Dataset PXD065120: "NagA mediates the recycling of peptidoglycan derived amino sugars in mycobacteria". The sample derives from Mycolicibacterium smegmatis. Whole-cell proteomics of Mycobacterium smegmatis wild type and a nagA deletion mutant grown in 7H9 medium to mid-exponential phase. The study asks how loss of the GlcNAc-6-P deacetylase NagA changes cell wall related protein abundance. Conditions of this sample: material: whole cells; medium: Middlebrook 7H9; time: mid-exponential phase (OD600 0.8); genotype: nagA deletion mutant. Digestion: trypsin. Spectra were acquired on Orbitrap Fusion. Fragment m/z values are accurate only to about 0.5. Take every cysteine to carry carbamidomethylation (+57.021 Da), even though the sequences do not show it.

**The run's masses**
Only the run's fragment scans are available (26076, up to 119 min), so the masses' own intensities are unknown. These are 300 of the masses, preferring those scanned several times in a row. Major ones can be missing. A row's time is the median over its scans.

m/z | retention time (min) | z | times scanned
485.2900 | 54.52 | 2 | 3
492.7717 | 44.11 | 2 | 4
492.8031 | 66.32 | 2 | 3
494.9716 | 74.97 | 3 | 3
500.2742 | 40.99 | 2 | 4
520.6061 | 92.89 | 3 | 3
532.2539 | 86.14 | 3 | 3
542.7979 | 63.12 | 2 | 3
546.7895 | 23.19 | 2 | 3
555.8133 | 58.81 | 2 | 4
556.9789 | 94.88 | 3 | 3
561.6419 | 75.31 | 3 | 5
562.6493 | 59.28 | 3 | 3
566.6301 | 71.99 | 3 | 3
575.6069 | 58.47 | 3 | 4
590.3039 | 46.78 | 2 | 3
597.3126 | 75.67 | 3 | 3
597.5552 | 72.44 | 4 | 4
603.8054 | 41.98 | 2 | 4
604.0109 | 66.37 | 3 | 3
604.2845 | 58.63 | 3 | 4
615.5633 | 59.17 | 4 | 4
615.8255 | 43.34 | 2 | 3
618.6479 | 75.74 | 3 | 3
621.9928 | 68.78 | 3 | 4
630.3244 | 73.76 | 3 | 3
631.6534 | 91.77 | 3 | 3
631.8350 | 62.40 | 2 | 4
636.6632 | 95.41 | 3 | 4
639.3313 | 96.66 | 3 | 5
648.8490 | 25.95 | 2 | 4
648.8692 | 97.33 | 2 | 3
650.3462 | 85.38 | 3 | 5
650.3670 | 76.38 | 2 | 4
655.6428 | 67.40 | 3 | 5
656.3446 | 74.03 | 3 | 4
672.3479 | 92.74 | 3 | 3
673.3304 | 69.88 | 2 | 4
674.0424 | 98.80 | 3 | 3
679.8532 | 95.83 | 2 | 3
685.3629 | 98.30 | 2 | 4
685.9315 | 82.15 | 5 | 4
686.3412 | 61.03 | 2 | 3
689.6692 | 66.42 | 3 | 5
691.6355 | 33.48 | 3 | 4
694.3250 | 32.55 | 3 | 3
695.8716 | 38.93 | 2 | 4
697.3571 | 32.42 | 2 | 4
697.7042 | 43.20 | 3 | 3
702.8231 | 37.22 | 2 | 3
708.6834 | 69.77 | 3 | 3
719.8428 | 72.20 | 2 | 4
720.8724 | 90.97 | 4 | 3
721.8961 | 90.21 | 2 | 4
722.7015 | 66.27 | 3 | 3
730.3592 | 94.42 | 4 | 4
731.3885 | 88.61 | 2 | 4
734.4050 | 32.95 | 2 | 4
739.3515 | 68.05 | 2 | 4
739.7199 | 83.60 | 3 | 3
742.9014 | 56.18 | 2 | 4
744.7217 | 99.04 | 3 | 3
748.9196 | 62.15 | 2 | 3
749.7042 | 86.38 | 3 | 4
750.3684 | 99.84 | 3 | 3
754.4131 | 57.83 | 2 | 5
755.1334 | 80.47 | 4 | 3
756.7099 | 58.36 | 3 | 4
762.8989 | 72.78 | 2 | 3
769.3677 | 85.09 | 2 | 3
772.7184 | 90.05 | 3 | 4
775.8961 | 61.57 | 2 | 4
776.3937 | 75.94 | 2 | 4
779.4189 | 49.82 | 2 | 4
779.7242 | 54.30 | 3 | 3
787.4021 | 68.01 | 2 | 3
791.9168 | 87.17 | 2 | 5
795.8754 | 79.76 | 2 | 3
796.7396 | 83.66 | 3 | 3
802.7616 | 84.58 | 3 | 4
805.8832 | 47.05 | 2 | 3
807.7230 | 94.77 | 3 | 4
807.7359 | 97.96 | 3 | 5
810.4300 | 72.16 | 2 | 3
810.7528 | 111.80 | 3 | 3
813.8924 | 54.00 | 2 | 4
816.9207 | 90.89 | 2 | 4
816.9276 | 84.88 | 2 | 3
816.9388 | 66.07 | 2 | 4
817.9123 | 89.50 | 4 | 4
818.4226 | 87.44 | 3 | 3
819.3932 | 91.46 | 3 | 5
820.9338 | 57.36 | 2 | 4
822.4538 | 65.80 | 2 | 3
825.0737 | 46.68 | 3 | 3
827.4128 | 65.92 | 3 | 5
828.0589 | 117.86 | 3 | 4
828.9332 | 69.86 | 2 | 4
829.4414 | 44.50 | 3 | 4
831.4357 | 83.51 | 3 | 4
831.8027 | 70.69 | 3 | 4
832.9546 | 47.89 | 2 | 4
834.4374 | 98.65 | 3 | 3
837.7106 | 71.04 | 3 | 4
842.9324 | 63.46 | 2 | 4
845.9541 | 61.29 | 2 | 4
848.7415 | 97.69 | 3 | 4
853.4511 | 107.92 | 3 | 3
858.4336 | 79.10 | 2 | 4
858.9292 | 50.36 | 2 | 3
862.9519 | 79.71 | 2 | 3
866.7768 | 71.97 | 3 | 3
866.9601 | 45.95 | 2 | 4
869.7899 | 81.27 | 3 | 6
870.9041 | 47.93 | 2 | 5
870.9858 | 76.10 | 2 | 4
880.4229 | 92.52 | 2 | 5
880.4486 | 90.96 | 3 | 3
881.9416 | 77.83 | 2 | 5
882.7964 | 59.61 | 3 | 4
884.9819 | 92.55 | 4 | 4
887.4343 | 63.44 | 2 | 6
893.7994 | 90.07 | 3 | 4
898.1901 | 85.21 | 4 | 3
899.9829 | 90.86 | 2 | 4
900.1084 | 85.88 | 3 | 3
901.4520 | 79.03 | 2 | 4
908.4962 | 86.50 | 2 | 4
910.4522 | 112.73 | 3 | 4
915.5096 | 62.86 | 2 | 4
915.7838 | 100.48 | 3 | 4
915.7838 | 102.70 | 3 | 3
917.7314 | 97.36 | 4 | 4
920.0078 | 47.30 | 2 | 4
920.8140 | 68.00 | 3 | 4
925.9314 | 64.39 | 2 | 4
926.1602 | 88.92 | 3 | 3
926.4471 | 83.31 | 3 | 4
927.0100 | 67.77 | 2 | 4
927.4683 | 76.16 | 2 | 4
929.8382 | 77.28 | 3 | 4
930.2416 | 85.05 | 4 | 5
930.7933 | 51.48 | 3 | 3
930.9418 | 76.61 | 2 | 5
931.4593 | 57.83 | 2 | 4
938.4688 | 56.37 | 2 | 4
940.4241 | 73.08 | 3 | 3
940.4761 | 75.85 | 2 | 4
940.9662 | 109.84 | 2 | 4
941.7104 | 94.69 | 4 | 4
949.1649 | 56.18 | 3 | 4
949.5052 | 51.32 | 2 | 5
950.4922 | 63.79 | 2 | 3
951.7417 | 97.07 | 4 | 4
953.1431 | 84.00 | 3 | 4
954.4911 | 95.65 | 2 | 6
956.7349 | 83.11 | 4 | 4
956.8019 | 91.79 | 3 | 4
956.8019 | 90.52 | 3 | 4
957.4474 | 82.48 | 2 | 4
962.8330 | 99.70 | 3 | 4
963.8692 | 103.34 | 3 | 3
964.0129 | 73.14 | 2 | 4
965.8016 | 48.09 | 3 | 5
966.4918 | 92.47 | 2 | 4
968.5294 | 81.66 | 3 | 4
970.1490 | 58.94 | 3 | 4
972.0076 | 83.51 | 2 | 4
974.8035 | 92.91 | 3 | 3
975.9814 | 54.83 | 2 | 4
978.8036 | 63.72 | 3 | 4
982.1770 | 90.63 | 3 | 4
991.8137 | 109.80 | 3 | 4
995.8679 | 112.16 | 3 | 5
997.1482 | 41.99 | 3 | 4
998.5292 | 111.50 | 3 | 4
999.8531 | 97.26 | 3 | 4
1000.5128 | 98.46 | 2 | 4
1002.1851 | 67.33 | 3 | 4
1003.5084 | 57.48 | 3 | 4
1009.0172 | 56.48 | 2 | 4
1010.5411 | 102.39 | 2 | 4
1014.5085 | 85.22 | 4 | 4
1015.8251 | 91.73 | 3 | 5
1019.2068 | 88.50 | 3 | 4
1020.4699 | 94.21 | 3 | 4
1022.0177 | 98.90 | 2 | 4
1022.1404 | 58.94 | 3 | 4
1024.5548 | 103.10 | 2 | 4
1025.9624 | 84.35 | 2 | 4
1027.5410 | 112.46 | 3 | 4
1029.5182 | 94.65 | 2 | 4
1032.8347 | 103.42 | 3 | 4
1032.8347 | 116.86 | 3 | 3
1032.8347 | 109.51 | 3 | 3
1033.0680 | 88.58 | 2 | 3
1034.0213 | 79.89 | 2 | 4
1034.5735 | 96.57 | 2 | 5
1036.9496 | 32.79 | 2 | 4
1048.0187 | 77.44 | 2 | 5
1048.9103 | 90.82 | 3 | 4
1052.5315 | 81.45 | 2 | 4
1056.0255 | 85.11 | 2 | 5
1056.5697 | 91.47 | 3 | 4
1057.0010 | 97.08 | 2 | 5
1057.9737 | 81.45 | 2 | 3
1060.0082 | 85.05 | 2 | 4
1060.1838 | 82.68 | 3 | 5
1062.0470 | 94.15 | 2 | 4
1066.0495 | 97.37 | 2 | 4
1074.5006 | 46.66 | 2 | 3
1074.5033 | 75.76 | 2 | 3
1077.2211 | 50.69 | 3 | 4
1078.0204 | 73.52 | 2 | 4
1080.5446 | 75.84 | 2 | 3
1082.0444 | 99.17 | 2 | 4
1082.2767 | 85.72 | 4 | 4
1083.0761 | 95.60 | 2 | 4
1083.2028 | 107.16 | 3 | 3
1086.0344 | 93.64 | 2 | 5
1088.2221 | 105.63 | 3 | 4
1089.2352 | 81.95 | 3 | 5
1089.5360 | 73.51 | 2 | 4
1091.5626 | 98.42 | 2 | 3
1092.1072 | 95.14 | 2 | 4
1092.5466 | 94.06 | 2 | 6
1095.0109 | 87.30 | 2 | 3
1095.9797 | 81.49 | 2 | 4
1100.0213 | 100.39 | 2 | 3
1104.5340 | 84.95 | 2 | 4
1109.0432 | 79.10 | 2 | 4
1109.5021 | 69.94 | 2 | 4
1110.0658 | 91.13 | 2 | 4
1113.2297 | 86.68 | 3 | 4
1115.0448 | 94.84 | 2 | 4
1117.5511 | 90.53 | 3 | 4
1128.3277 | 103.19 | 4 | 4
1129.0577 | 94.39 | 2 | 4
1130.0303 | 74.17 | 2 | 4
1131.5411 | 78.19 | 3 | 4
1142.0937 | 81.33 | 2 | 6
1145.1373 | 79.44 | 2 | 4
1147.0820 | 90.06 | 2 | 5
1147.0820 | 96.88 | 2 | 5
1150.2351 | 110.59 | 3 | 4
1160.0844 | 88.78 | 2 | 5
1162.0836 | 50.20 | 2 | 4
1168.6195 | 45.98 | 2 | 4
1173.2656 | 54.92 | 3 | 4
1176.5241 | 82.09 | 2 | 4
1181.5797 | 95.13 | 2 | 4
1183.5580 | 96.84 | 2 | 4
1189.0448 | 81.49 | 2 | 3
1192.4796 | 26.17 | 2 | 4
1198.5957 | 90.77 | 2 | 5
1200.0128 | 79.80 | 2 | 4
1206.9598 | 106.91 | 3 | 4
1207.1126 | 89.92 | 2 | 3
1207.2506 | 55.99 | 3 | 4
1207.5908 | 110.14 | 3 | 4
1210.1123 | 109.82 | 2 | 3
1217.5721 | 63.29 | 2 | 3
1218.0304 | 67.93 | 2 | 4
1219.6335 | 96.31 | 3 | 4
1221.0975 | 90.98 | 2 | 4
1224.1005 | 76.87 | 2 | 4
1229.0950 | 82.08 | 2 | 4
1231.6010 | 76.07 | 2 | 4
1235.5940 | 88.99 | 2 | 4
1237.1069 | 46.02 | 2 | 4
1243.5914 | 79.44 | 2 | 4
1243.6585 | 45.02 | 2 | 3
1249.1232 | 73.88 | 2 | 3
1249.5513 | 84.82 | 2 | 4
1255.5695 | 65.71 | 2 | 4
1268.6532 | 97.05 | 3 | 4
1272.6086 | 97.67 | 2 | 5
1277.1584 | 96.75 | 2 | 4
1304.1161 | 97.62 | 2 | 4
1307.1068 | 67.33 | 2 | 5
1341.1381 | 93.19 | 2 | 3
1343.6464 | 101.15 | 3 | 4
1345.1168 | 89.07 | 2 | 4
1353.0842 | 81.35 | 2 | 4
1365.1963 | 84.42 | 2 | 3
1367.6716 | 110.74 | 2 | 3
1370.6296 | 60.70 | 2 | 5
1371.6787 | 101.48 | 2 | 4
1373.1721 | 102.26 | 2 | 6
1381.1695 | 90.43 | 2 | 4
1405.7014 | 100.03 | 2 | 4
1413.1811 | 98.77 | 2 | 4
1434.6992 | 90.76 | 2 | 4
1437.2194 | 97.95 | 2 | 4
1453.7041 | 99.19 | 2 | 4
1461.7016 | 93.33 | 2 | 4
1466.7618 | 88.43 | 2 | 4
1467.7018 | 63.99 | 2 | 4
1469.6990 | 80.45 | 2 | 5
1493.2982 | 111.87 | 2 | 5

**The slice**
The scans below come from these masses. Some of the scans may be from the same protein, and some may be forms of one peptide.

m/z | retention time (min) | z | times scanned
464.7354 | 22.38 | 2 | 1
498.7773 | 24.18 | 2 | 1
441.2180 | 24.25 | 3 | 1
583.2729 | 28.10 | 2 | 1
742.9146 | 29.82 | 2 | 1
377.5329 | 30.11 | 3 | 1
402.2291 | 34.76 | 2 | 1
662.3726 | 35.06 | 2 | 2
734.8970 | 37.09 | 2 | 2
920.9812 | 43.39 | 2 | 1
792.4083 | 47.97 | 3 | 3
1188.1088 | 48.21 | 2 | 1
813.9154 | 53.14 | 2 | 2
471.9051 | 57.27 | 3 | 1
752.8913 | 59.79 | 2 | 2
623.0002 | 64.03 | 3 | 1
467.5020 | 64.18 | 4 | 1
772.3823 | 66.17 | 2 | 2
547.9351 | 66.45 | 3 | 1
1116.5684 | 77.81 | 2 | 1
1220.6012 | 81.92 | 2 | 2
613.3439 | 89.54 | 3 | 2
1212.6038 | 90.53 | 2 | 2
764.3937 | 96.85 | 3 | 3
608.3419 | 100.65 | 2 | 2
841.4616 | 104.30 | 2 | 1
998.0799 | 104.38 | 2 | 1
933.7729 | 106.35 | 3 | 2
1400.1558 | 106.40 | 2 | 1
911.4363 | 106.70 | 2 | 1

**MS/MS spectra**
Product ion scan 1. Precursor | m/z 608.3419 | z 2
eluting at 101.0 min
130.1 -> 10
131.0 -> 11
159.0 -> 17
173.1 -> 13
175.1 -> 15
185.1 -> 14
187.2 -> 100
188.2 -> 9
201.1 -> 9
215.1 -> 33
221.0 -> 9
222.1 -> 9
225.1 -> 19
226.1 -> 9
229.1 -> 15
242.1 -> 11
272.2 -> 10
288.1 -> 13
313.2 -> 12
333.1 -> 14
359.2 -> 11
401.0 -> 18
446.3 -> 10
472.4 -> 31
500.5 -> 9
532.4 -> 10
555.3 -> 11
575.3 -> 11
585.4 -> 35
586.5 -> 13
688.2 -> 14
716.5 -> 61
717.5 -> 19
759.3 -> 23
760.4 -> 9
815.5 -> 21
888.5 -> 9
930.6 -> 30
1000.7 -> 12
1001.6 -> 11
Suggested sequence: GDLDVMIIALR 0.99
What each peak is: 175.1 -> y1 | 288.1 -> y2 | 359.2 -> y3 | 472.4 -> y4 | 585.4 -> y5 | 716.5 -> y6 | 815.5 -> y7 | 930.6 -> y8 | 173.1 -> b2 | 401.0 -> b4 | 586.5 -> y5 iso1 | 717.5 -> y6 iso1

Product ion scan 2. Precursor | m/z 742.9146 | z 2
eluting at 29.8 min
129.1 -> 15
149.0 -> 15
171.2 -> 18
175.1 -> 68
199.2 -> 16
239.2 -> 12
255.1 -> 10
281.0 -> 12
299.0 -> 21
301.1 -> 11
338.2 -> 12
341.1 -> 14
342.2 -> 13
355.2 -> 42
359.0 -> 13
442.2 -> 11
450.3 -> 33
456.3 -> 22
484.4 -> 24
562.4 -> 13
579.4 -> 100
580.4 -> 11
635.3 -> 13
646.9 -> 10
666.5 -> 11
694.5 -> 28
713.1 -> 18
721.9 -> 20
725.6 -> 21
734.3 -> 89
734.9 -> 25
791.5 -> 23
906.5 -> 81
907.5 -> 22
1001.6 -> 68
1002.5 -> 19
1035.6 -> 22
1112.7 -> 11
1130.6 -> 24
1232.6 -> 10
Suggested sequence: VVREPIPDEKFR 0.99
What each peak is: 175.1 -> y1 | 450.3 -> y3 | 579.4 -> y4 | 1001.6 -> y8 | 1130.6 -> y9 | 199.2 -> b2 | 355.2 -> b3 | 484.4 -> b4 | 906.5 -> b8 | 1035.6 -> b9 | 562.4 -> y4-NH3 | 1112.7 -> y9-H2O | 338.2 -> b3-NH3 | 171.2 -> a2 | 456.3 -> a4 | 694.5 -> b6 or y5 | 791.5 -> y6 or b7 | 734.3 -> parent-H2O 2+ | 734.9 -> parent-NH3 2+ | 580.4 -> y4 iso1 | 907.5 -> b8 iso1 | 1002.5 -> y8 iso1

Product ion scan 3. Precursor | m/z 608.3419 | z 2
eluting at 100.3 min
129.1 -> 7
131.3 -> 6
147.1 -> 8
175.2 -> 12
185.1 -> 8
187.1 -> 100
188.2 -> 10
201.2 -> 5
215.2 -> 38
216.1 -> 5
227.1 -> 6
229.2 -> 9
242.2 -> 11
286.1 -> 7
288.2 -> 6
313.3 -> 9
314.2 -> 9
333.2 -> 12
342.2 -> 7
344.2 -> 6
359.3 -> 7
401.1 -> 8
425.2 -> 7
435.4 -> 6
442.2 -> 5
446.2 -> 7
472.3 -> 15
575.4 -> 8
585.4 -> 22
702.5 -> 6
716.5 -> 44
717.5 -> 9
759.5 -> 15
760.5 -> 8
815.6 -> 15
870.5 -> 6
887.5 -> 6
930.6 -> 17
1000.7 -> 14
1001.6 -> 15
The same precursor as scan 1. Recurring here: that scan's y1, y2, y3, y4, y5, y6, y7 and y8.
Suggested sequence: GDLDVMIIALR 0.99
What each peak is: 175.2 -> y1 | 288.2 -> y2 | 359.3 -> y3 | 472.3 -> y4 | 585.4 -> y5 | 716.5 -> y6 | 815.6 -> y7 | 930.6 -> y8 | 286.1 -> b3 | 401.1 -> b4 | 342.2 -> y3-NH3 | 717.5 -> y6 iso1

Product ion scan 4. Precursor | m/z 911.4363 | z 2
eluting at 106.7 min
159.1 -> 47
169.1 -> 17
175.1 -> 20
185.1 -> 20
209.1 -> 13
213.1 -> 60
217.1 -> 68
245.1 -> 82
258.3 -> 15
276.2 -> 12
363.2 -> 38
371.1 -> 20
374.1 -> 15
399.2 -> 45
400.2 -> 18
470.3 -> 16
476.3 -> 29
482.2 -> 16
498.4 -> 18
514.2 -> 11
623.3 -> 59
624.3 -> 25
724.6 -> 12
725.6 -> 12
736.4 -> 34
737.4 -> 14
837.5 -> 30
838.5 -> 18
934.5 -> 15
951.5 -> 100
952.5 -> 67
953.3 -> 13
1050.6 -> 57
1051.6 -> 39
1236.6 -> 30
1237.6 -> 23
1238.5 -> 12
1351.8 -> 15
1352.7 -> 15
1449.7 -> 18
Suggested sequence: DEEPDWVNTIFLSTR 0.99
What each peak is: 175.1 -> y1 | 276.2 -> y2 | 363.2 -> y3 | 476.3 -> y4 | 623.3 -> y5 | 736.4 -> y6 | 837.5 -> y7 | 951.5 -> y8 | 1050.6 -> y9 | 1236.6 -> y10 | 1351.8 -> y11 | 245.1 -> b2 | 374.1 -> b3 | 934.5 -> y8-NH3 | 217.1 -> a2 | 159.1 -> immonium W | 624.3 -> y5 iso1 | 737.4 -> y6 iso1 | 838.5 -> y7 iso1 | 952.5 -> y8 iso1 | 1051.6 -> y9 iso1 | 1237.6 -> y10 iso1 | 1352.7 -> y11 iso1

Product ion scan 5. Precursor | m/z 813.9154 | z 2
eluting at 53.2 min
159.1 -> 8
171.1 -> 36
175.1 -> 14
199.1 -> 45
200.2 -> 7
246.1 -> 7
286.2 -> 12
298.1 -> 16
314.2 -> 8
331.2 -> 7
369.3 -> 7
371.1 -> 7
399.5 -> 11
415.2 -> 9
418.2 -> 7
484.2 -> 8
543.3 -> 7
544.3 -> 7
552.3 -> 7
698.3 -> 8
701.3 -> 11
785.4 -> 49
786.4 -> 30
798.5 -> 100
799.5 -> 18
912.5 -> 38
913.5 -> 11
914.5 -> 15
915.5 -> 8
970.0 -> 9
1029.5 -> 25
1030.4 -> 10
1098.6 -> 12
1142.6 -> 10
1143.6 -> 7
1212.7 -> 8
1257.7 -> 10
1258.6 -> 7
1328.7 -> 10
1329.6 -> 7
Suggested sequence: VVDTNWNPPVTASAR 0.99
What each peak is: 175.1 -> y1 | 246.1 -> y2 | 701.3 -> y7 | 798.5 -> y8 | 912.5 -> y9 | 1098.6 -> y10 | 1212.7 -> y11 | 199.1 -> b2 | 314.2 -> b3 | 415.2 -> b4 | 698.3 -> b6-NH3 | 171.1 -> a2 | 286.2 -> a3 | 159.1 -> immonium W | 799.5 -> y8 iso1 | 913.5 -> y9 iso1

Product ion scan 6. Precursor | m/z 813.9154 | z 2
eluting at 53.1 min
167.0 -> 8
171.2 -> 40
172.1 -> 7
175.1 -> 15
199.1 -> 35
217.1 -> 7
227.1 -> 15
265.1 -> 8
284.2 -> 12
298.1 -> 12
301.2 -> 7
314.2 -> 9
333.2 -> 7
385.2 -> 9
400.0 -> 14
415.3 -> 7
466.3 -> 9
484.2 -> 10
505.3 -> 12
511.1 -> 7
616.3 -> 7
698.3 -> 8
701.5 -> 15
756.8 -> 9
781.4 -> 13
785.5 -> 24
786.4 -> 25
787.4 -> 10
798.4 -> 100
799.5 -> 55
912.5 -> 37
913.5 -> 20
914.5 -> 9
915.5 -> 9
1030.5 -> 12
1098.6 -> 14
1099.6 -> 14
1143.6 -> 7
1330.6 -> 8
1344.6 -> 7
Same precursor as scan 5 and at about the same time. Shared peaks include scan 5's b2, b3, b4, y1, y7, y8, y9 and y10.
Suggested sequence: VVDTNWNPPVTASAR 0.99
What each peak is: 175.1 -> y1 | 333.2 -> y3 | 505.3 -> y5 | 701.5 -> y7 | 798.4 -> y8 | 400.0 -> y8 2+ | 912.5 -> y9 | 1098.6 -> y10 | 199.1 -> b2 | 314.2 -> b3 | 415.3 -> b4 | 781.4 -> y8-NH3 | 511.1 -> b5-H2O | 698.3 -> b6-NH3 | 171.2 -> a2 | 799.5 -> y8 iso1 | 913.5 -> y9 iso1

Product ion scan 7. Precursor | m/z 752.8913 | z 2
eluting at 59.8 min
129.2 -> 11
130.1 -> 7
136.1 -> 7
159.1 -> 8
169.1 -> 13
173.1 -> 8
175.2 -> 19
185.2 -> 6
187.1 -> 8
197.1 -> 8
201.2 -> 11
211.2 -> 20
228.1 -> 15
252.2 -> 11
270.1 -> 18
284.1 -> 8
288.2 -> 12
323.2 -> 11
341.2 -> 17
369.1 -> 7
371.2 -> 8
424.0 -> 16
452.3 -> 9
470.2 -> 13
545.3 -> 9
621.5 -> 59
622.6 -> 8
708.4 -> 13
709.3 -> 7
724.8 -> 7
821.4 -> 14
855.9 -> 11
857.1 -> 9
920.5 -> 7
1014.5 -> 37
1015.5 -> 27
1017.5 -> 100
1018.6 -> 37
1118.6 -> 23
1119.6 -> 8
Suggested sequence: EGTVTPVLSNFNAR 0.99
What each peak is: 175.2 -> y1 | 621.5 -> y5 | 708.4 -> y6 | 821.4 -> y7 | 920.5 -> y8 | 1017.5 -> y9 | 1118.6 -> y10 | 187.1 -> b2 | 288.2 -> b3 | 228.1 -> y2-H2O | 169.1 -> b2-H2O | 270.1 -> b3-H2O | 369.1 -> b4-H2O | 470.2 -> b5-H2O | 159.1 -> a2 | 622.6 -> y5 iso1 | 709.3 -> y6 iso1 | 1018.6 -> y9 iso1 | 1119.6 -> y10 iso1

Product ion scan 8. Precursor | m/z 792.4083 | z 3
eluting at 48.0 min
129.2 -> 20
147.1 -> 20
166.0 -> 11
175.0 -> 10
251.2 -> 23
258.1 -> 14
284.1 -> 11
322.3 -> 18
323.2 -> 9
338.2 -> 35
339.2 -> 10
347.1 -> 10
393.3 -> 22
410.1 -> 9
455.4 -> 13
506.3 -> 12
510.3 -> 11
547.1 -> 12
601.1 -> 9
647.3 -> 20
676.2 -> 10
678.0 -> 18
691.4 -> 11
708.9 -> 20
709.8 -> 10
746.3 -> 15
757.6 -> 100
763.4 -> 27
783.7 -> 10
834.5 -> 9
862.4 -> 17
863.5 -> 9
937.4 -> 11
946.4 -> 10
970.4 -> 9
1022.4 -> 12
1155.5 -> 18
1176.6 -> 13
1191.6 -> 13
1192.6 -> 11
Suggested sequence: LHAALADAVPPQSGTSIVHGDYR 0.99
What each peak is: 175.0 -> y1 | 338.2 -> y2 | 510.3 -> y4 | 647.3 -> y5 | 746.3 -> y6 | 946.4 -> y8 | 1191.6 -> y11 | 708.9 -> y13 2+ | 757.6 -> y14 2+ | 251.2 -> b2 | 322.3 -> b3 | 393.3 -> b4 | 506.3 -> b5 | 763.4 -> b8 | 862.4 -> b9 | 834.5 -> a9 | 863.5 -> b9 iso1 | 1192.6 -> y11 iso1

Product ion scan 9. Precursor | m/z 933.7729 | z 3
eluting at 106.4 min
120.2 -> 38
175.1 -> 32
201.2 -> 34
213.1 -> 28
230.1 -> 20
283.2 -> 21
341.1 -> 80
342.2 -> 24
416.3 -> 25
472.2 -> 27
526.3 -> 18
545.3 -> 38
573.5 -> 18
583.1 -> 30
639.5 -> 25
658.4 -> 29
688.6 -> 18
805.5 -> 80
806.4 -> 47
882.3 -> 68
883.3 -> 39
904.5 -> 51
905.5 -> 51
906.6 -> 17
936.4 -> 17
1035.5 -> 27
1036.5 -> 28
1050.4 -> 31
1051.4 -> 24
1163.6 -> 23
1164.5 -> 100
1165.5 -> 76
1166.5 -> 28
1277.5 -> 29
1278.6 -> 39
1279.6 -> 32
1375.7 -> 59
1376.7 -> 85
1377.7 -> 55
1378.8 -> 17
Suggested sequence: DLNDDHGDPANIFPDQMVFLEQLR 0.98
What each peak is: 175.1 -> y1 | 416.3 -> y3 | 545.3 -> y4 | 658.4 -> y5 | 805.5 -> y6 | 904.5 -> y7 | 1035.5 -> y8 | 1163.6 -> y9 | 1278.6 -> y10 | 1375.7 -> y11 | 688.6 -> y11 2+ | 882.3 -> b8 | 1050.4 -> b10 | 1164.5 -> b11 | 583.1 -> b11 2+ | 1277.5 -> b12 | 639.5 -> b12 2+ | 1036.5 -> y18-H2O 2+ | 201.2 -> a2 | 120.2 -> immonium F | 806.4 -> y6 iso1 | 883.3 -> b8 iso1 | 1051.4 -> b10 iso1 | 1165.5 -> b11 iso1 | 1279.6 -> y10 iso1

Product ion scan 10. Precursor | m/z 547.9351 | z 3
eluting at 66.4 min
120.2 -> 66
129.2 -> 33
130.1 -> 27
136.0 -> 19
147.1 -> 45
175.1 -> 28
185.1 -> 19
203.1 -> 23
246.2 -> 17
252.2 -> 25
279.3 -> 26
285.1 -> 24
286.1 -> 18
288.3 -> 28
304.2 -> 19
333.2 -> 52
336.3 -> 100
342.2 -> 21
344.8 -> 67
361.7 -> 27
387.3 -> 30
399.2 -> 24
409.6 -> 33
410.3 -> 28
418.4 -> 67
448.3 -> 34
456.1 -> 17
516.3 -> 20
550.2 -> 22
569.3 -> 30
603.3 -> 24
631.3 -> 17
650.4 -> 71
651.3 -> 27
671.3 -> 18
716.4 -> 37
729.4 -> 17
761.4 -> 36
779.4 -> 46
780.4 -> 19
Suggested sequence: LGFHNFFETTDSVK 0.99
What each peak is: 147.1 -> y1 | 246.2 -> y2 | 333.2 -> y3 | 448.3 -> y4 | 650.4 -> y6 | 779.4 -> y7 | 569.3 -> b5 | 285.1 -> b5 2+ | 716.4 -> b6 | 129.2 -> y1-H2O | 120.2 -> immonium F | 651.3 -> y6 iso1 | 780.4 -> y7 iso1

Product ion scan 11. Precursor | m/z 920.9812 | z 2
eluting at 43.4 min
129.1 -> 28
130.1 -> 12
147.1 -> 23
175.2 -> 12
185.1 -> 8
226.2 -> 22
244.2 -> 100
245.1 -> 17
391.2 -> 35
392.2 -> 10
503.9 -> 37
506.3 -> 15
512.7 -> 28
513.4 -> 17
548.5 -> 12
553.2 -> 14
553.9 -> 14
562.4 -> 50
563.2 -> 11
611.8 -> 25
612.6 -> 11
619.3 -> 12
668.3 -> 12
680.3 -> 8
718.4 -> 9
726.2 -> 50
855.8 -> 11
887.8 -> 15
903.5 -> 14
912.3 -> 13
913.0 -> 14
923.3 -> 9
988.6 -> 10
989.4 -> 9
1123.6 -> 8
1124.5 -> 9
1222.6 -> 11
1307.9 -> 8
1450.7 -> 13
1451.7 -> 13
Suggested sequence: LTGRDHNETVVLDFPK 0.99
What each peak is: 147.1 -> y1 | 391.2 -> y3 | 506.3 -> y4 | 619.3 -> y5 | 718.4 -> y6 | 680.3 -> b6 | 1123.6 -> b10 | 562.4 -> b10 2+ | 1222.6 -> b11 | 611.8 -> b11 2+ | 1450.7 -> b13 | 726.2 -> b13 2+ | 129.1 -> y1-H2O | 226.2 -> y2-H2O | 503.9 -> b9-H2O 2+ | 244.2 -> y2 or a3 | 912.3 -> parent-H2O 2+ | 392.2 -> y3 iso1 | 1451.7 -> b13 iso1

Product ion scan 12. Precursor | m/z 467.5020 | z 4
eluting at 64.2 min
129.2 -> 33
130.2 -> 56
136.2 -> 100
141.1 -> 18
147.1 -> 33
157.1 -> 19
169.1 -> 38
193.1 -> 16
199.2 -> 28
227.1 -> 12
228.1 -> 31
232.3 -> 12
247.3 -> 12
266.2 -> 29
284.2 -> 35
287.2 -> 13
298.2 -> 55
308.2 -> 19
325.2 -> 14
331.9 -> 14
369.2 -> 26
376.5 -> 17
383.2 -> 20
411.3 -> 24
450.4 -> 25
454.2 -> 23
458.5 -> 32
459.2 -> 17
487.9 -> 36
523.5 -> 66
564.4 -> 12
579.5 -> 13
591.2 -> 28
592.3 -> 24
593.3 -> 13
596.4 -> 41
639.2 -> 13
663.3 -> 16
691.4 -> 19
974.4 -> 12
Suggested sequence: VQAPAELLAGYYHAVHK 0.99
What each peak is: 147.1 -> y1 | 284.2 -> y2 | 383.2 -> y3 | 454.2 -> y4 | 591.2 -> y5 | 459.2 -> y7 2+ | 974.4 -> y8 | 487.9 -> y8 2+ | 523.5 -> y9 2+ | 228.1 -> b2 | 596.4 -> b6 | 639.2 -> b12 2+ | 129.2 -> y1-H2O | 266.2 -> y2-H2O | 691.4 -> b7-H2O | 136.2 -> immonium Y

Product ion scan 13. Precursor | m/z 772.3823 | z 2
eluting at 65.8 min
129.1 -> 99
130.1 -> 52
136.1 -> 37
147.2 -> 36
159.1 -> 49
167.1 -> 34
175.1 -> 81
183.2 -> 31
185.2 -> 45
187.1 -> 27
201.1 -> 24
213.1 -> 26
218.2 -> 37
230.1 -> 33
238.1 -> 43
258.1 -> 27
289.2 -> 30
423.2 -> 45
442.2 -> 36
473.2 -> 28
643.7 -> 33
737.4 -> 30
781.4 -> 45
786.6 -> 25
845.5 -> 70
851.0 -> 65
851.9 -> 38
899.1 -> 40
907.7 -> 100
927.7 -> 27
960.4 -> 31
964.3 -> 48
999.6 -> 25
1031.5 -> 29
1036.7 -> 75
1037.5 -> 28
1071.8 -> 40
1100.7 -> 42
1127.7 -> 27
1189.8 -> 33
Suggested sequence: WAPSAGEPM[Oxidation]LEALR 0.90
What each peak is: 175.1 -> y1 | 845.5 -> y7 | 423.2 -> y7 2+ | 1031.5 -> y9 | 1189.8 -> y11 | 643.7 -> y12 2+ | 258.1 -> b2 | 442.2 -> b4 | 230.1 -> a2

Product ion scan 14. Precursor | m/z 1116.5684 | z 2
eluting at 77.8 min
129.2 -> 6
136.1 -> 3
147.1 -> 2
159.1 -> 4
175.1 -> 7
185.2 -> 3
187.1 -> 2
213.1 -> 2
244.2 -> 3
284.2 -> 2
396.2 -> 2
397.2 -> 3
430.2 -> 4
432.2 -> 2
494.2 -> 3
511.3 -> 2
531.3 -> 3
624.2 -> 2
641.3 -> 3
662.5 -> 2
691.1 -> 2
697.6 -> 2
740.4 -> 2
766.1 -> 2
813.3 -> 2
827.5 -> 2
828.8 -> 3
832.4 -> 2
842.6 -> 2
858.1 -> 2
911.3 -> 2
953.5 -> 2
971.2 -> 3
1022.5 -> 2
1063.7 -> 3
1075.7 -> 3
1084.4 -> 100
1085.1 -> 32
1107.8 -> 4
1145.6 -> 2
Suggested sequence: DPDSVQWPPEVVADGPIALAR 0.90
What each peak is: 175.1 -> y1 | 430.2 -> y4 | 697.6 -> y7 | 213.1 -> b2 | 1022.5 -> b9 | 1063.7 -> y11-H2O | 397.2 -> b4-H2O | 624.2 -> b6-H2O | 185.2 -> a2 | 1107.8 -> parent-H2O 2+ | 159.1 -> immonium W

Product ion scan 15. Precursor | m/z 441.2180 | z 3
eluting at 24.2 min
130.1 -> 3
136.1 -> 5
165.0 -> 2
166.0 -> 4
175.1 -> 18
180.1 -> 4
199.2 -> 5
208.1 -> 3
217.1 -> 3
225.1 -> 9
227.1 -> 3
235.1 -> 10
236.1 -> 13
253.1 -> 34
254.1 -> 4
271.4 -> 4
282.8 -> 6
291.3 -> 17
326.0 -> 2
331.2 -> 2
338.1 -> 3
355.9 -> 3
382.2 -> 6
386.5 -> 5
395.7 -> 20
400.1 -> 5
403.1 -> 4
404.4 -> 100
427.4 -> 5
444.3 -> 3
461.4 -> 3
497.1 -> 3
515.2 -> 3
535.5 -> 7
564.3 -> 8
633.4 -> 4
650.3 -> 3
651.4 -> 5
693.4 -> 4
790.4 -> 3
Suggested sequence: DHFDPEHLRR 0.99
What each peak is: 175.1 -> y1 | 331.2 -> y2 | 444.3 -> y3 | 291.3 -> y4 2+ | 355.9 -> y5 2+ | 404.4 -> y6 2+ | 535.5 -> y8 2+ | 253.1 -> b2 | 400.1 -> b3 | 515.2 -> b4 | 564.3 -> y4-NH3 | 235.1 -> b2-H2O | 236.1 -> b2-NH3 | 382.2 -> b3-H2O | 497.1 -> b4-H2O | 225.1 -> a2 | 395.7 -> y6-NH3 2+ or y6-H2O 2+

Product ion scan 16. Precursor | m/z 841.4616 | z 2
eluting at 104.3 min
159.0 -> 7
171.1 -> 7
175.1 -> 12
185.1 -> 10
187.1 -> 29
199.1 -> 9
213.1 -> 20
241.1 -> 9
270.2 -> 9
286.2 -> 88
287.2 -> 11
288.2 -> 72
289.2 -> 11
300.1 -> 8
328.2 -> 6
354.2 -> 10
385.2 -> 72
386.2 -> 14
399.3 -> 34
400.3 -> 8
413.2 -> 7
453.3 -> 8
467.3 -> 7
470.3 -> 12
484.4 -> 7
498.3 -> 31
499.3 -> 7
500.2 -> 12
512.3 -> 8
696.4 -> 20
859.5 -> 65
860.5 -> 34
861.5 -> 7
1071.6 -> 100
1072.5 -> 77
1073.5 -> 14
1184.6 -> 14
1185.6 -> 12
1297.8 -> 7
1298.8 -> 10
Suggested sequence: DAVVLLPDYPVPDLR 0.99
What each peak is: 175.1 -> y1 | 288.2 -> y2 | 500.2 -> y4 | 696.4 -> y6 | 859.5 -> y7 | 1071.6 -> y9 | 1184.6 -> y10 | 1297.8 -> y11 | 187.1 -> b2 | 286.2 -> b3 | 385.2 -> b4 | 498.3 -> b5 | 270.2 -> y2-H2O | 159.0 -> a2 | 470.3 -> a5 | 499.3 -> b5 iso1 | 860.5 -> y7 iso1 | 1072.5 -> y9 iso1 | 1185.6 -> y10 iso1

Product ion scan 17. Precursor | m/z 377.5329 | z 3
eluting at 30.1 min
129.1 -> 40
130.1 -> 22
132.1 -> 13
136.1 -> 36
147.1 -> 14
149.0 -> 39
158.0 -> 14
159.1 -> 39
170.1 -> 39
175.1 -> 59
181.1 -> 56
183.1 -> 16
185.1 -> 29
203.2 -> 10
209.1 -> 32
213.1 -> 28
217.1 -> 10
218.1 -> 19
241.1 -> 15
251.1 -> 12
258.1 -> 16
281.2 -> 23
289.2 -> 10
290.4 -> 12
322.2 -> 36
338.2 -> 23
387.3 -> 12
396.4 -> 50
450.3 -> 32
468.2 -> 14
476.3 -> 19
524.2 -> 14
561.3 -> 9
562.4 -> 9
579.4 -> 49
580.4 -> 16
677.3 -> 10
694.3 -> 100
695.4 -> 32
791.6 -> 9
Against scan 2, this peptide measures about 354.24 Da lighter. Recurring here: scan 2's y1, y3 and y4.
Suggested sequence: EPIPDEKFR 0.99
What each peak is: 175.1 -> y1 | 322.2 -> y2 | 450.3 -> y3 | 579.4 -> y4 | 290.4 -> y4 2+ | 694.3 -> y5 | 396.4 -> y6 2+ | 158.0 -> y1-NH3 | 561.3 -> y4-H2O | 281.2 -> y4-H2O 2+ | 677.3 -> y5-NH3 | 387.3 -> y6-H2O 2+ | 209.1 -> b2-H2O | 580.4 -> y4 iso1 | 695.4 -> y5 iso1

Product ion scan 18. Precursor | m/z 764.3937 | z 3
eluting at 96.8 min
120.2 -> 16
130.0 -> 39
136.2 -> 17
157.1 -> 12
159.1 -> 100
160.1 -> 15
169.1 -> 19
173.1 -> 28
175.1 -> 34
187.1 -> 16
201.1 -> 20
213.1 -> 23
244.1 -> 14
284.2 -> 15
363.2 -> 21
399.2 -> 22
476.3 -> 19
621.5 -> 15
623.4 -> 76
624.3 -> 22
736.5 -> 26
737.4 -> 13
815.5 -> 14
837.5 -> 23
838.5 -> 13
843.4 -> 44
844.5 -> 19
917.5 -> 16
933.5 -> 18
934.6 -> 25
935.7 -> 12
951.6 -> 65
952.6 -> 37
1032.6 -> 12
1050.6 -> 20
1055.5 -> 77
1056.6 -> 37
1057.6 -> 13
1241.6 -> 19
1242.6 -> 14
Relative to scan 4, this peptide measures about 469.30 Da heavier. Shared peaks include scan 4's y1, y3, y4, y5, y6, y7, y8 and y9. Moved by the same mass: scan 4's b3 to 843.4 (b7 here).
Suggested sequence: TVLRDEEPDWVNTIFLSTR 0.99
What each peak is: 175.1 -> y1 | 363.2 -> y3 | 476.3 -> y4 | 623.4 -> y5 | 736.5 -> y6 | 837.5 -> y7 | 951.6 -> y8 | 1050.6 -> y9 | 201.1 -> b2 | 843.4 -> b7 | 1055.5 -> b9 | 1241.6 -> b10 | 621.5 -> b10 2+ | 157.1 -> y1-H2O | 933.5 -> y8-H2O | 934.6 -> y8-NH3 | 1032.6 -> y9-H2O | 173.1 -> a2 | 120.2 -> immonium F | 159.1 -> immonium W | 624.3 -> y5 iso1 | 737.4 -> y6 iso1 | 838.5 -> y7 iso1 | 844.5 -> b7 iso1 | 935.7 -> y8-NH3 iso1 | 952.6 -> y8 iso1 | 1056.6 -> b9 iso1 | 1242.6 -> b10 iso1

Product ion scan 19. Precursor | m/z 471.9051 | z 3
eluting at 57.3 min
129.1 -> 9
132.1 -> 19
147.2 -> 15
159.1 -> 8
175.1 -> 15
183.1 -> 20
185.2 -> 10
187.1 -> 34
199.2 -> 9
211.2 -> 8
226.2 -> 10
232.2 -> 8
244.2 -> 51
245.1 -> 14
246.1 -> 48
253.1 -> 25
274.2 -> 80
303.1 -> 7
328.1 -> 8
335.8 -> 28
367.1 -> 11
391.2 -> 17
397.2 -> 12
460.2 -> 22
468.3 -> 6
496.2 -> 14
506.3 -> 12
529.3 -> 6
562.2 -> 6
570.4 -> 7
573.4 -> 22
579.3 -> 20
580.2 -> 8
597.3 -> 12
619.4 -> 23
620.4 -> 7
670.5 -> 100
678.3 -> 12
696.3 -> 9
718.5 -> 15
Against scan 11, this peptide measures about 427.25 Da lighter. Recurring here: scan 11's y1, y3, y4, y5 and y6. Shifted by that mass: scan 11's b6 to 253.1 (b2 here), b10 to 696.3 (b6 here).
Suggested sequence: DHNETVVLDFPK 0.99
What each peak is: 147.2 -> y1 | 244.2 -> y2 | 391.2 -> y3 | 506.3 -> y4 | 619.4 -> y5 | 718.5 -> y6 | 253.1 -> b2 | 367.1 -> b3 | 496.2 -> b4 | 597.3 -> b5 | 696.3 -> b6 | 226.2 -> y2-H2O | 579.3 -> b5-H2O | 678.3 -> b6-H2O | 468.3 -> a4 | 620.4 -> y5 iso1

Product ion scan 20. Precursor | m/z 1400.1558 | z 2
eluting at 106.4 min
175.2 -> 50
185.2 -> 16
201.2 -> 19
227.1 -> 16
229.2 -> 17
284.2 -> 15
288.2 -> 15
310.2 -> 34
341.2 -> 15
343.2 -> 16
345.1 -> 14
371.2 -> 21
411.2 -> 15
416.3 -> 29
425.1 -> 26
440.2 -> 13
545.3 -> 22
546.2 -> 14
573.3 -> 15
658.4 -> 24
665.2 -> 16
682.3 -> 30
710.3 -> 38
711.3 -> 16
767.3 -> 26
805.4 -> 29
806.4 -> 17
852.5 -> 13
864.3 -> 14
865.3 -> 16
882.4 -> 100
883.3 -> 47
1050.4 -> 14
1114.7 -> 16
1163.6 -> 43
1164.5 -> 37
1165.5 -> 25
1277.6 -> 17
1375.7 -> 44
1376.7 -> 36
The same neutral mass as scan 9, at another charge and at about the same time. The peaks in common include that scan's b12, y1, y3, y4, y5, y6, y9 and y11.
Suggested sequence: DLNDDHGDPANIFPDQMVFLEQLR 0.99
What each peak is: 175.2 -> y1 | 288.2 -> y2 | 416.3 -> y3 | 545.3 -> y4 | 658.4 -> y5 | 805.4 -> y6 | 1163.6 -> y9 | 1375.7 -> y11 | 229.2 -> b2 | 343.2 -> b3 | 573.3 -> b5 | 710.3 -> b6 | 767.3 -> b7 | 882.4 -> b8 | 1050.4 -> b10 | 1277.6 -> b12 | 440.2 -> b4-H2O | 864.3 -> b8-H2O | 865.3 -> b8-NH3 | 201.2 -> a2 | 682.3 -> a6 | 711.3 -> b6 iso1 | 806.4 -> y6 iso1 | 883.3 -> b8 iso1 | 1376.7 -> y11 iso1

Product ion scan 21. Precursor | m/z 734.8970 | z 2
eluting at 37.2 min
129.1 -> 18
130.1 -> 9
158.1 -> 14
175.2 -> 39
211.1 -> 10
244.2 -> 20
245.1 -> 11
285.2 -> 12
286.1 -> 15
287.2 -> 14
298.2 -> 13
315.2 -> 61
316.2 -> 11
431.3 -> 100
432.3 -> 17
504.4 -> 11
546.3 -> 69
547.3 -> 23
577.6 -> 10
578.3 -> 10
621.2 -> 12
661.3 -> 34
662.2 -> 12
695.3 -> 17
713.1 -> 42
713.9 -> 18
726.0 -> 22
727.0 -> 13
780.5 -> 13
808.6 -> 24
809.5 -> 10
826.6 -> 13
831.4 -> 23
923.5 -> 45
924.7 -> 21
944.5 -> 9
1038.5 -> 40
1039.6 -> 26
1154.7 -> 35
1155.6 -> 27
Suggested sequence: LARDGLSNPEIGAR 0.60
What each peak is: 175.2 -> y1 | 285.2 -> y3-H2O | 826.6 -> y8-NH3 | 726.0 -> parent-H2O 2+

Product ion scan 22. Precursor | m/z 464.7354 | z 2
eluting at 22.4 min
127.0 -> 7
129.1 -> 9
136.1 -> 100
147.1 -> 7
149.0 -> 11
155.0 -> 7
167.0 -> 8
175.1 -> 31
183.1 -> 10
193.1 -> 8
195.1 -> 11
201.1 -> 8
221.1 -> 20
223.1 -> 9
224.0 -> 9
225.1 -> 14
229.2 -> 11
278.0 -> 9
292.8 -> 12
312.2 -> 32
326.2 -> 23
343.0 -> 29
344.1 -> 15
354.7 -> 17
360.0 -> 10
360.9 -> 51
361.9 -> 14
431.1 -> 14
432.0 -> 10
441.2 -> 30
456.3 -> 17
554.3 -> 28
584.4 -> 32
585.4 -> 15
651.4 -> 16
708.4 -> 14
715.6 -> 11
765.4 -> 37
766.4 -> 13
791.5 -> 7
Suggested sequence: YGGPLEHR 0.99
What each peak is: 175.1 -> y1 | 312.2 -> y2 | 441.2 -> y3 | 554.3 -> y4 | 651.4 -> y5 | 326.2 -> y5 2+ | 708.4 -> y6 | 354.7 -> y6 2+ | 765.4 -> y7 | 221.1 -> b2 | 278.0 -> b3 | 193.1 -> a2 | 766.4 -> y7 iso1

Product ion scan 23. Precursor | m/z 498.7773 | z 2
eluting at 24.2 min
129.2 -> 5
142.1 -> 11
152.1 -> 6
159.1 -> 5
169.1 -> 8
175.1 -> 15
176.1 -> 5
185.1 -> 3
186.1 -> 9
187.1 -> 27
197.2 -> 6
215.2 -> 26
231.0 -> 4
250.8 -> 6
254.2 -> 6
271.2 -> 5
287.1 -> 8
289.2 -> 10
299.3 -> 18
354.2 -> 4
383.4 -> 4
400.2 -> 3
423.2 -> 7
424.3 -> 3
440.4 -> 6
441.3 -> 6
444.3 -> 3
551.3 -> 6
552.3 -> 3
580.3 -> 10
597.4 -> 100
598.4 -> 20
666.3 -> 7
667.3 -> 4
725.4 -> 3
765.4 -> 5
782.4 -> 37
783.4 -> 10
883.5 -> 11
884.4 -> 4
Suggested sequence: LTGQPPVER 0.99
What each peak is: 175.1 -> y1 | 250.8 -> y4 2+ | 597.4 -> y5 | 299.3 -> y5 2+ | 725.4 -> y6 | 782.4 -> y7 | 883.5 -> y8 | 215.2 -> b2 | 400.2 -> b4 | 287.1 -> y2-NH3 | 580.3 -> y5-NH3 | 354.2 -> y6-H2O 2+ | 765.4 -> y7-NH3 | 197.2 -> b2-H2O | 254.2 -> b3-H2O | 187.1 -> a2 | 598.4 -> y5 iso1 | 783.4 -> y7 iso1 | 884.4 -> y8 iso1

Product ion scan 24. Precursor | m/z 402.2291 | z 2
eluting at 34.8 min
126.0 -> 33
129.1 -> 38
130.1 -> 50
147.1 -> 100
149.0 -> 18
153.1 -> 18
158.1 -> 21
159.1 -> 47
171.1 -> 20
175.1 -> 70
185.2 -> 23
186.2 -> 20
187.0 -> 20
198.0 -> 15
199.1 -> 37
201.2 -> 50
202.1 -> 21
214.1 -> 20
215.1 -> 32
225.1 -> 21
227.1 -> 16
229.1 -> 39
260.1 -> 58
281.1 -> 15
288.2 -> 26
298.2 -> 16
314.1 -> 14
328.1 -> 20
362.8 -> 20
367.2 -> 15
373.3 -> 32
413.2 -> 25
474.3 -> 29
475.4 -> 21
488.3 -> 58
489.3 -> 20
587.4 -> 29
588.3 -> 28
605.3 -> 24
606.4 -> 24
Suggested sequence: ESVDLIK 0.99
What each peak is: 147.1 -> y1 | 260.1 -> y2 | 373.3 -> y3 | 488.3 -> y4 | 587.4 -> y5 | 129.1 -> y1-H2O | 199.1 -> b2-H2O | 298.2 -> b3-H2O | 413.2 -> b4-H2O | 489.3 -> y4 iso1

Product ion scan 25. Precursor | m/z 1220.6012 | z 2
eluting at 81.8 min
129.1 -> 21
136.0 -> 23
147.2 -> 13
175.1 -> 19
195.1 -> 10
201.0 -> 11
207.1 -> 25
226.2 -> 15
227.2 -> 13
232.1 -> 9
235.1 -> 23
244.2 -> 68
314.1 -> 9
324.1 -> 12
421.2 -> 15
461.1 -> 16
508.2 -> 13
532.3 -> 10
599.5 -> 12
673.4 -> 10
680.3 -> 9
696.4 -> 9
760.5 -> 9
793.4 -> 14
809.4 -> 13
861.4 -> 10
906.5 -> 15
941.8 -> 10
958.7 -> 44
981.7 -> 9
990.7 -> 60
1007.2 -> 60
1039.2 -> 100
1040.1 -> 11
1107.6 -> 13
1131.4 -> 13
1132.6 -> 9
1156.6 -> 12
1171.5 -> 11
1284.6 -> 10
Suggested sequence: YAEPPPESTAIIM[Oxidation]YTSGTTGLPK 0.99
What each peak is: 147.2 -> y1 | 244.2 -> y2 | 673.4 -> y7 | 760.5 -> y8 | 861.4 -> y9 | 1171.5 -> y11 | 1284.6 -> y12 | 990.7 -> y19 2+ | 1039.2 -> y20 2+ | 235.1 -> b2 | 461.1 -> b4 | 1156.6 -> b11 | 129.1 -> y1-H2O | 226.2 -> y2-H2O | 599.5 -> y6-NH3 | 981.7 -> y19-H2O 2+ | 207.1 -> a2

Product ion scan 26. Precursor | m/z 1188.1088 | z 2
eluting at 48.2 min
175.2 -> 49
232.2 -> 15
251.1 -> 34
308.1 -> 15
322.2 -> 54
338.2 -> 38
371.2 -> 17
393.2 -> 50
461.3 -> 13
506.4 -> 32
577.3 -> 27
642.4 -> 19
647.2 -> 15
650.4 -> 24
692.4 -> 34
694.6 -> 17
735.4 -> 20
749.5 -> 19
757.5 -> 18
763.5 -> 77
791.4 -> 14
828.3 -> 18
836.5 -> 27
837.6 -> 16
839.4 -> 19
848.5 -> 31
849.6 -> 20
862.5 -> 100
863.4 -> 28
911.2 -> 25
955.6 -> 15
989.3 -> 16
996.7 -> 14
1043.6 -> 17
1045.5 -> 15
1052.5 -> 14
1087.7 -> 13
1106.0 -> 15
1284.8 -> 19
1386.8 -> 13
The same neutral mass as scan 8, in a different charge state and at about the same time. Shared peaks include scan 8's b4, b5, b8, b9, y1, y2, y5 and y14 2+.
Suggested sequence: LHAALADAVPPQSGTSIVHGDYR 0.99
What each peak is: 175.2 -> y1 | 338.2 -> y2 | 647.2 -> y5 | 757.5 -> y14 2+ | 251.1 -> b2 | 322.2 -> b3 | 393.2 -> b4 | 506.4 -> b5 | 577.3 -> b6 | 692.4 -> b7 | 763.5 -> b8 | 862.5 -> b9 | 735.4 -> a8 | 863.4 -> b9 iso1

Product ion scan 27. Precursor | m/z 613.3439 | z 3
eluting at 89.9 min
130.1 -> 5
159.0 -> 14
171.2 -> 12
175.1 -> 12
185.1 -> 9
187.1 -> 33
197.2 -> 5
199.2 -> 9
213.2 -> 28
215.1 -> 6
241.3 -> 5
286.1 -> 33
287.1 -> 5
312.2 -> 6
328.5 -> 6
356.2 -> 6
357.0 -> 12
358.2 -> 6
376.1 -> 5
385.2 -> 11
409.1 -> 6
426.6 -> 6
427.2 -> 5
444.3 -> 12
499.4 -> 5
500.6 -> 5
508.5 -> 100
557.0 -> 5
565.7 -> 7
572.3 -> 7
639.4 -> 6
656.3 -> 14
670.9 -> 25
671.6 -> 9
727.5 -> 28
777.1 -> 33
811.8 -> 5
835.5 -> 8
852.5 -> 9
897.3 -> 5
Compared with scan 16, this peptide measures about 156.10 Da heavier. Recurring here: that scan's b2, b3, b4 and y1. Moved by the same mass: that scan's y2 to 444.3 (y3 here), y4 to 656.3 (y5 here), y6 to 852.5 (y7 here).
Suggested sequence: DAVVLLPDYPVPDLRR 0.99
What each peak is: 175.1 -> y1 | 444.3 -> y3 | 656.3 -> y5 | 852.5 -> y7 | 508.5 -> y8 2+ | 565.7 -> y9 2+ | 670.9 -> y11 2+ | 727.5 -> y12 2+ | 777.1 -> y13 2+ | 187.1 -> b2 | 286.1 -> b3 | 385.2 -> b4 | 639.4 -> y5-NH3 | 835.5 -> y7-NH3 | 499.4 -> y8-H2O 2+ | 159.0 -> a2

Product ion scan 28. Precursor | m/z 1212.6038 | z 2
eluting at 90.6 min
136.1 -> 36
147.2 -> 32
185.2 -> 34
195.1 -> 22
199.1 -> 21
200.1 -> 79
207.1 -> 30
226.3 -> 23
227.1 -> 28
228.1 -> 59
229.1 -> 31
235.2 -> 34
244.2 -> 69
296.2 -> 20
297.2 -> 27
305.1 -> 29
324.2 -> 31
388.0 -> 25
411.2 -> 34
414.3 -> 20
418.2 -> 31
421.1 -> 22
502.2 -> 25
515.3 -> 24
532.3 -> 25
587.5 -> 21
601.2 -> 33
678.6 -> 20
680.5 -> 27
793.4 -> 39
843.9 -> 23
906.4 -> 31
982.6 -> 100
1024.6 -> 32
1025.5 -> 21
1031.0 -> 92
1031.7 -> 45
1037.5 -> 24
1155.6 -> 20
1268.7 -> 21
Relative to scan 25, the neutral mass is about 15.99 Da lighter. Shared peaks include scan 25's b2, y1 and y2. Moved by the same mass, divided by the ion's charge: that scan's y11 to 1155.6, y12 to 1268.7, y19 2+ to 982.6, y20 2+ to 1031.0.
Suggested sequence: YAEPPPESTAIIMYTSGTTGLPK 0.90
What each peak is: 147.2 -> y1 | 244.2 -> y2 | 414.3 -> y4 | 515.3 -> y5 | 1024.6 -> y10 | 1155.6 -> y11 | 1268.7 -> y12 | 982.6 -> y19 2+ | 1031.0 -> y20 2+ | 235.2 -> b2 | 226.3 -> y2-H2O | 227.1 -> y2-NH3 | 207.1 -> a2

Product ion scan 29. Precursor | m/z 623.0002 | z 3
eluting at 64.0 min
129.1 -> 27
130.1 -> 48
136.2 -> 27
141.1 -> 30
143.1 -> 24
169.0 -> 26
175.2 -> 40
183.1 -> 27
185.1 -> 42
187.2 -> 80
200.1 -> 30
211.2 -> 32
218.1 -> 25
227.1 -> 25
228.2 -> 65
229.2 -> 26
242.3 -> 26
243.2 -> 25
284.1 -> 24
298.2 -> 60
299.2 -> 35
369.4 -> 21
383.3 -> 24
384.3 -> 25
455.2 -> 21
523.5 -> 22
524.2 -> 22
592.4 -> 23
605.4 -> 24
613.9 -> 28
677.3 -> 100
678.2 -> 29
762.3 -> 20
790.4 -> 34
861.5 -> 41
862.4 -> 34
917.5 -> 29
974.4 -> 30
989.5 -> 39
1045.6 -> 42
Same neutral mass as scan 12, at another charge and at about the same time. Shared peaks include scan 12's b2, y2, y3, y8 and y9 2+.
Suggested sequence: VQAPAELLAGYYHAVHK 0.90
What each peak is: 284.1 -> y2 | 383.3 -> y3 | 917.5 -> y7 | 974.4 -> y8 | 1045.6 -> y9 | 523.5 -> y9 2+ | 228.2 -> b2 | 129.1 -> y1-H2O | 211.2 -> b2-NH3 | 200.1 -> a2 | 136.2 -> immonium Y

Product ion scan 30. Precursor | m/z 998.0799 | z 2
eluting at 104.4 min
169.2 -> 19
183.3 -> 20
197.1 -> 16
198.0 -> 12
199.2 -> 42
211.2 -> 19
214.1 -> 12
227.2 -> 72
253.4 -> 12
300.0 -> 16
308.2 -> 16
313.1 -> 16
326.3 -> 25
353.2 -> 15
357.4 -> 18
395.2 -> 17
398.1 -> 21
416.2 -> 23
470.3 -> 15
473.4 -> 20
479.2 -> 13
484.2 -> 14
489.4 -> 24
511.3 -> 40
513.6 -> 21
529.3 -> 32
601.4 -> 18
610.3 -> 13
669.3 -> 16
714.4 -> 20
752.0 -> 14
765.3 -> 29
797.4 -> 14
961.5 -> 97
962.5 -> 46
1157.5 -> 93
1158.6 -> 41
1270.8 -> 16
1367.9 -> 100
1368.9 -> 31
Suggested sequence: LLVSGSAPLPVPVFEQLTK 0.99
What each peak is: 489.4 -> y4 | 765.3 -> y6 | 961.5 -> y8 | 1157.5 -> y10 | 1270.8 -> y11 | 1367.9 -> y12 | 227.2 -> b2 | 326.3 -> b3 | 470.3 -> b5 | 601.4 -> y5-NH3 | 308.2 -> b3-H2O | 395.2 -> b4-H2O | 610.3 -> b7-H2O | 199.2 -> a2 | 529.3 -> a6 | 962.5 -> y8 iso1 | 1158.6 -> y10 iso1 | 1368.9 -> y12 iso1

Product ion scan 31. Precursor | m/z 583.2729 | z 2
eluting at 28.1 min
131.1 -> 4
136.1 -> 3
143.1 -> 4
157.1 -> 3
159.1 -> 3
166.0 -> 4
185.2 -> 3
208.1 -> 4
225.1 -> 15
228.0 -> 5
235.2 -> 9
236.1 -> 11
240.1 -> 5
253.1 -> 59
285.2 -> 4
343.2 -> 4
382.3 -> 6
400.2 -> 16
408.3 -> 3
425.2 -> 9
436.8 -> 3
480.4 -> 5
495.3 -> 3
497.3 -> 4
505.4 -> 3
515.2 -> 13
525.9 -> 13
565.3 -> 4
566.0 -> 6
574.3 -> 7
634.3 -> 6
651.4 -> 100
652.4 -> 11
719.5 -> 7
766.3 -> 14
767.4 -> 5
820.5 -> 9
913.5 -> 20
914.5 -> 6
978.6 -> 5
Relative to scan 15, the neutral mass is about 156.10 Da lighter. The peaks in common include scan 15's b2, b3 and b4.
Suggested sequence: DHFDPEHLR 0.99
What each peak is: 425.2 -> y3 | 651.4 -> y5 | 766.3 -> y6 | 913.5 -> y7 | 525.9 -> y8 2+ | 253.1 -> b2 | 400.2 -> b3 | 515.2 -> b4 | 157.1 -> y1-H2O | 408.3 -> y3-NH3 | 634.3 -> y5-NH3 | 235.2 -> b2-H2O | 236.1 -> b2-NH3 | 382.3 -> b3-H2O | 497.3 -> b4-H2O | 225.1 -> a2 | 574.3 -> parent-H2O 2+ | 652.4 -> y5 iso1 | 767.4 -> y6 iso1 | 914.5 -> y7 iso1

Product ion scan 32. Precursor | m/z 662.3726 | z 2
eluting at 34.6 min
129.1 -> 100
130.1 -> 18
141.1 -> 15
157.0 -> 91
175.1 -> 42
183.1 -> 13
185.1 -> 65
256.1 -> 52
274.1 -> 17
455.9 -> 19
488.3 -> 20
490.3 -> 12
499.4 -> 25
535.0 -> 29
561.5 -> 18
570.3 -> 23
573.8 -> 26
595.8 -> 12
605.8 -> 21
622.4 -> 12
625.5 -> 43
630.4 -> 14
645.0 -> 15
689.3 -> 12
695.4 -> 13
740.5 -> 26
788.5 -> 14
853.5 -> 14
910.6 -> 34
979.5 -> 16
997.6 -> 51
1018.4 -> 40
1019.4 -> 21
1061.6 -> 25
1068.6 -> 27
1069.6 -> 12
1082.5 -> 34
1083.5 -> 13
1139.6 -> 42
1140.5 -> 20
Suggested sequence: AIAASGIDHTIVR 0.99
What each peak is: 175.1 -> y1 | 274.1 -> y2 | 488.3 -> y4 | 625.5 -> y5 | 740.5 -> y6 | 853.5 -> y7 | 910.6 -> y8 | 455.9 -> y8 2+ | 997.6 -> y9 | 499.4 -> y9 2+ | 1068.6 -> y10 | 535.0 -> y10 2+ | 1139.6 -> y11 | 570.3 -> y11 2+ | 185.1 -> b2 | 256.1 -> b3 | 979.5 -> y9-H2O | 490.3 -> y9-H2O 2+ | 561.5 -> y11-H2O 2+ | 157.0 -> a2 or y1-H2O | 1069.6 -> y10 iso1 | 1140.5 -> y11 iso1

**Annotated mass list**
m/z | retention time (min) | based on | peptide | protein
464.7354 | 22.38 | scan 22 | YGGPLEHR | NADH/flavin oxidoreductase (I7FN55)
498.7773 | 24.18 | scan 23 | LTGQPPVER | Acyl-CoA synthase (A0R2H4)
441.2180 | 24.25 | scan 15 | DHFDPEHLRR | MSMEG_6410
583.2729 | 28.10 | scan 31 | DHFDPEHLR | MSMEG_6410
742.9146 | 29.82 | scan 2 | VVREPIPDEKFR | MSMEG_6410
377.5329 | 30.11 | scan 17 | EPIPDEKFR | MSMEG_6410
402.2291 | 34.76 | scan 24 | ESVDLIK | Acyl-CoA synthase (A0R2H4)
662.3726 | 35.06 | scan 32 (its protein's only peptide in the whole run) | AIAASGIDHTIVR | NmrA-like protein (I7FJ02) (rests on one peptide)
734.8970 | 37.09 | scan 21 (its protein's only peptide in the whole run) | LARDGLSNPEIGAR (uncertain) | Regulatory protein (A0QXG3), if the peptide is right (rests on one peptide)
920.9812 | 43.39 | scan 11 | LTGRDHNETVVLDFPK | MSMEG_6410
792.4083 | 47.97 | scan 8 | LHAALADAVPPQSGTSIVHGDYR | fadE36
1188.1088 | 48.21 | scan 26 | LHAALADAVPPQSGTSIVHGDYR | fadE36
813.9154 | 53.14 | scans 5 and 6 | VVDTNWNPPVTASAR | Chorismate synthase (A0QQV2)
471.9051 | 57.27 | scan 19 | DHNETVVLDFPK | MSMEG_6410
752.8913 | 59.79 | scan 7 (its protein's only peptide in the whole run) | EGTVTPVLSNFNAR | FHA domain containing protein (I7G8C2) (rests on one peptide)
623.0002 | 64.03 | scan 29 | VQAPAELLAGYYHAVHK | Chorismate synthase (A0QQV2)
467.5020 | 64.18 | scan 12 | VQAPAELLAGYYHAVHK | Chorismate synthase (A0QQV2)
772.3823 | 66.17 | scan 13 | WAPSAGEPM[Oxidation]LEALR | MSMEG_6410
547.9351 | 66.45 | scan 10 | LGFHNFFETTDSVK | MSMEG_6410
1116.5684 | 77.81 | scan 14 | DPDSVQWPPEVVADGPIALAR | Exonuclease (I7FYW2)
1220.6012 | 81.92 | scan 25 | YAEPPPESTAIIM[Oxidation]YTSGTTGLPK | Acyl-CoA synthase (A0R2H4)
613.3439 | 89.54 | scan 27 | DAVVLLPDYPVPDLRR | MSMEG_6410
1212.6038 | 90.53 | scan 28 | YAEPPPESTAIIMYTSGTTGLPK | Acyl-CoA synthase (A0R2H4)
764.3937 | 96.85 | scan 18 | TVLRDEEPDWVNTIFLSTR | MSMEG_6410
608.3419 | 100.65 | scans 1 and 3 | GDLDVMIIALR | MSMEG_6410
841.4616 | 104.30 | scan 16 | DAVVLLPDYPVPDLR | MSMEG_6410
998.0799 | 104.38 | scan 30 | LLVSGSAPLPVPVFEQLTK | Acyl-CoA synthase (A0R2H4)
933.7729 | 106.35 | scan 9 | DLNDDHGDPANIFPDQMVFLEQLR | MSMEG_6410
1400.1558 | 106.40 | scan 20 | DLNDDHGDPANIFPDQMVFLEQLR | MSMEG_6410
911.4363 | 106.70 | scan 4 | DEEPDWVNTIFLSTR | MSMEG_6410

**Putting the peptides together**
- Scans 1, 2, 3, 4, 9, 10, 11, 13, 15, 16, 17, 18, 19, 20, 27 and 31: 14 peptides of Putative Rieske 2Fe-2S iron-sulfur protein MSMEG_6410/MSMEI_6242 (MSMEG_6410, A0R635). These scans cover residues 62-71, 76-91, 96-109, 117-127, 236-259, 322-335, 360-375, 377-388 and 400-418 of its 518 residues.
- Scans 5, 6, 12 and 29: 2 peptides of Chorismate synthase (MSMEG_0887, A0QQV2). These scans cover residues 114-130 and 147-161 of its 185 residues.
- Scans 23, 24, 25, 28 and 30: 4 peptides of Acyl-CoA synthase (MSMEG_5114, A0R2H4). These scans cover residues 124-146, 244-271 and 371-377 of its 468 residues.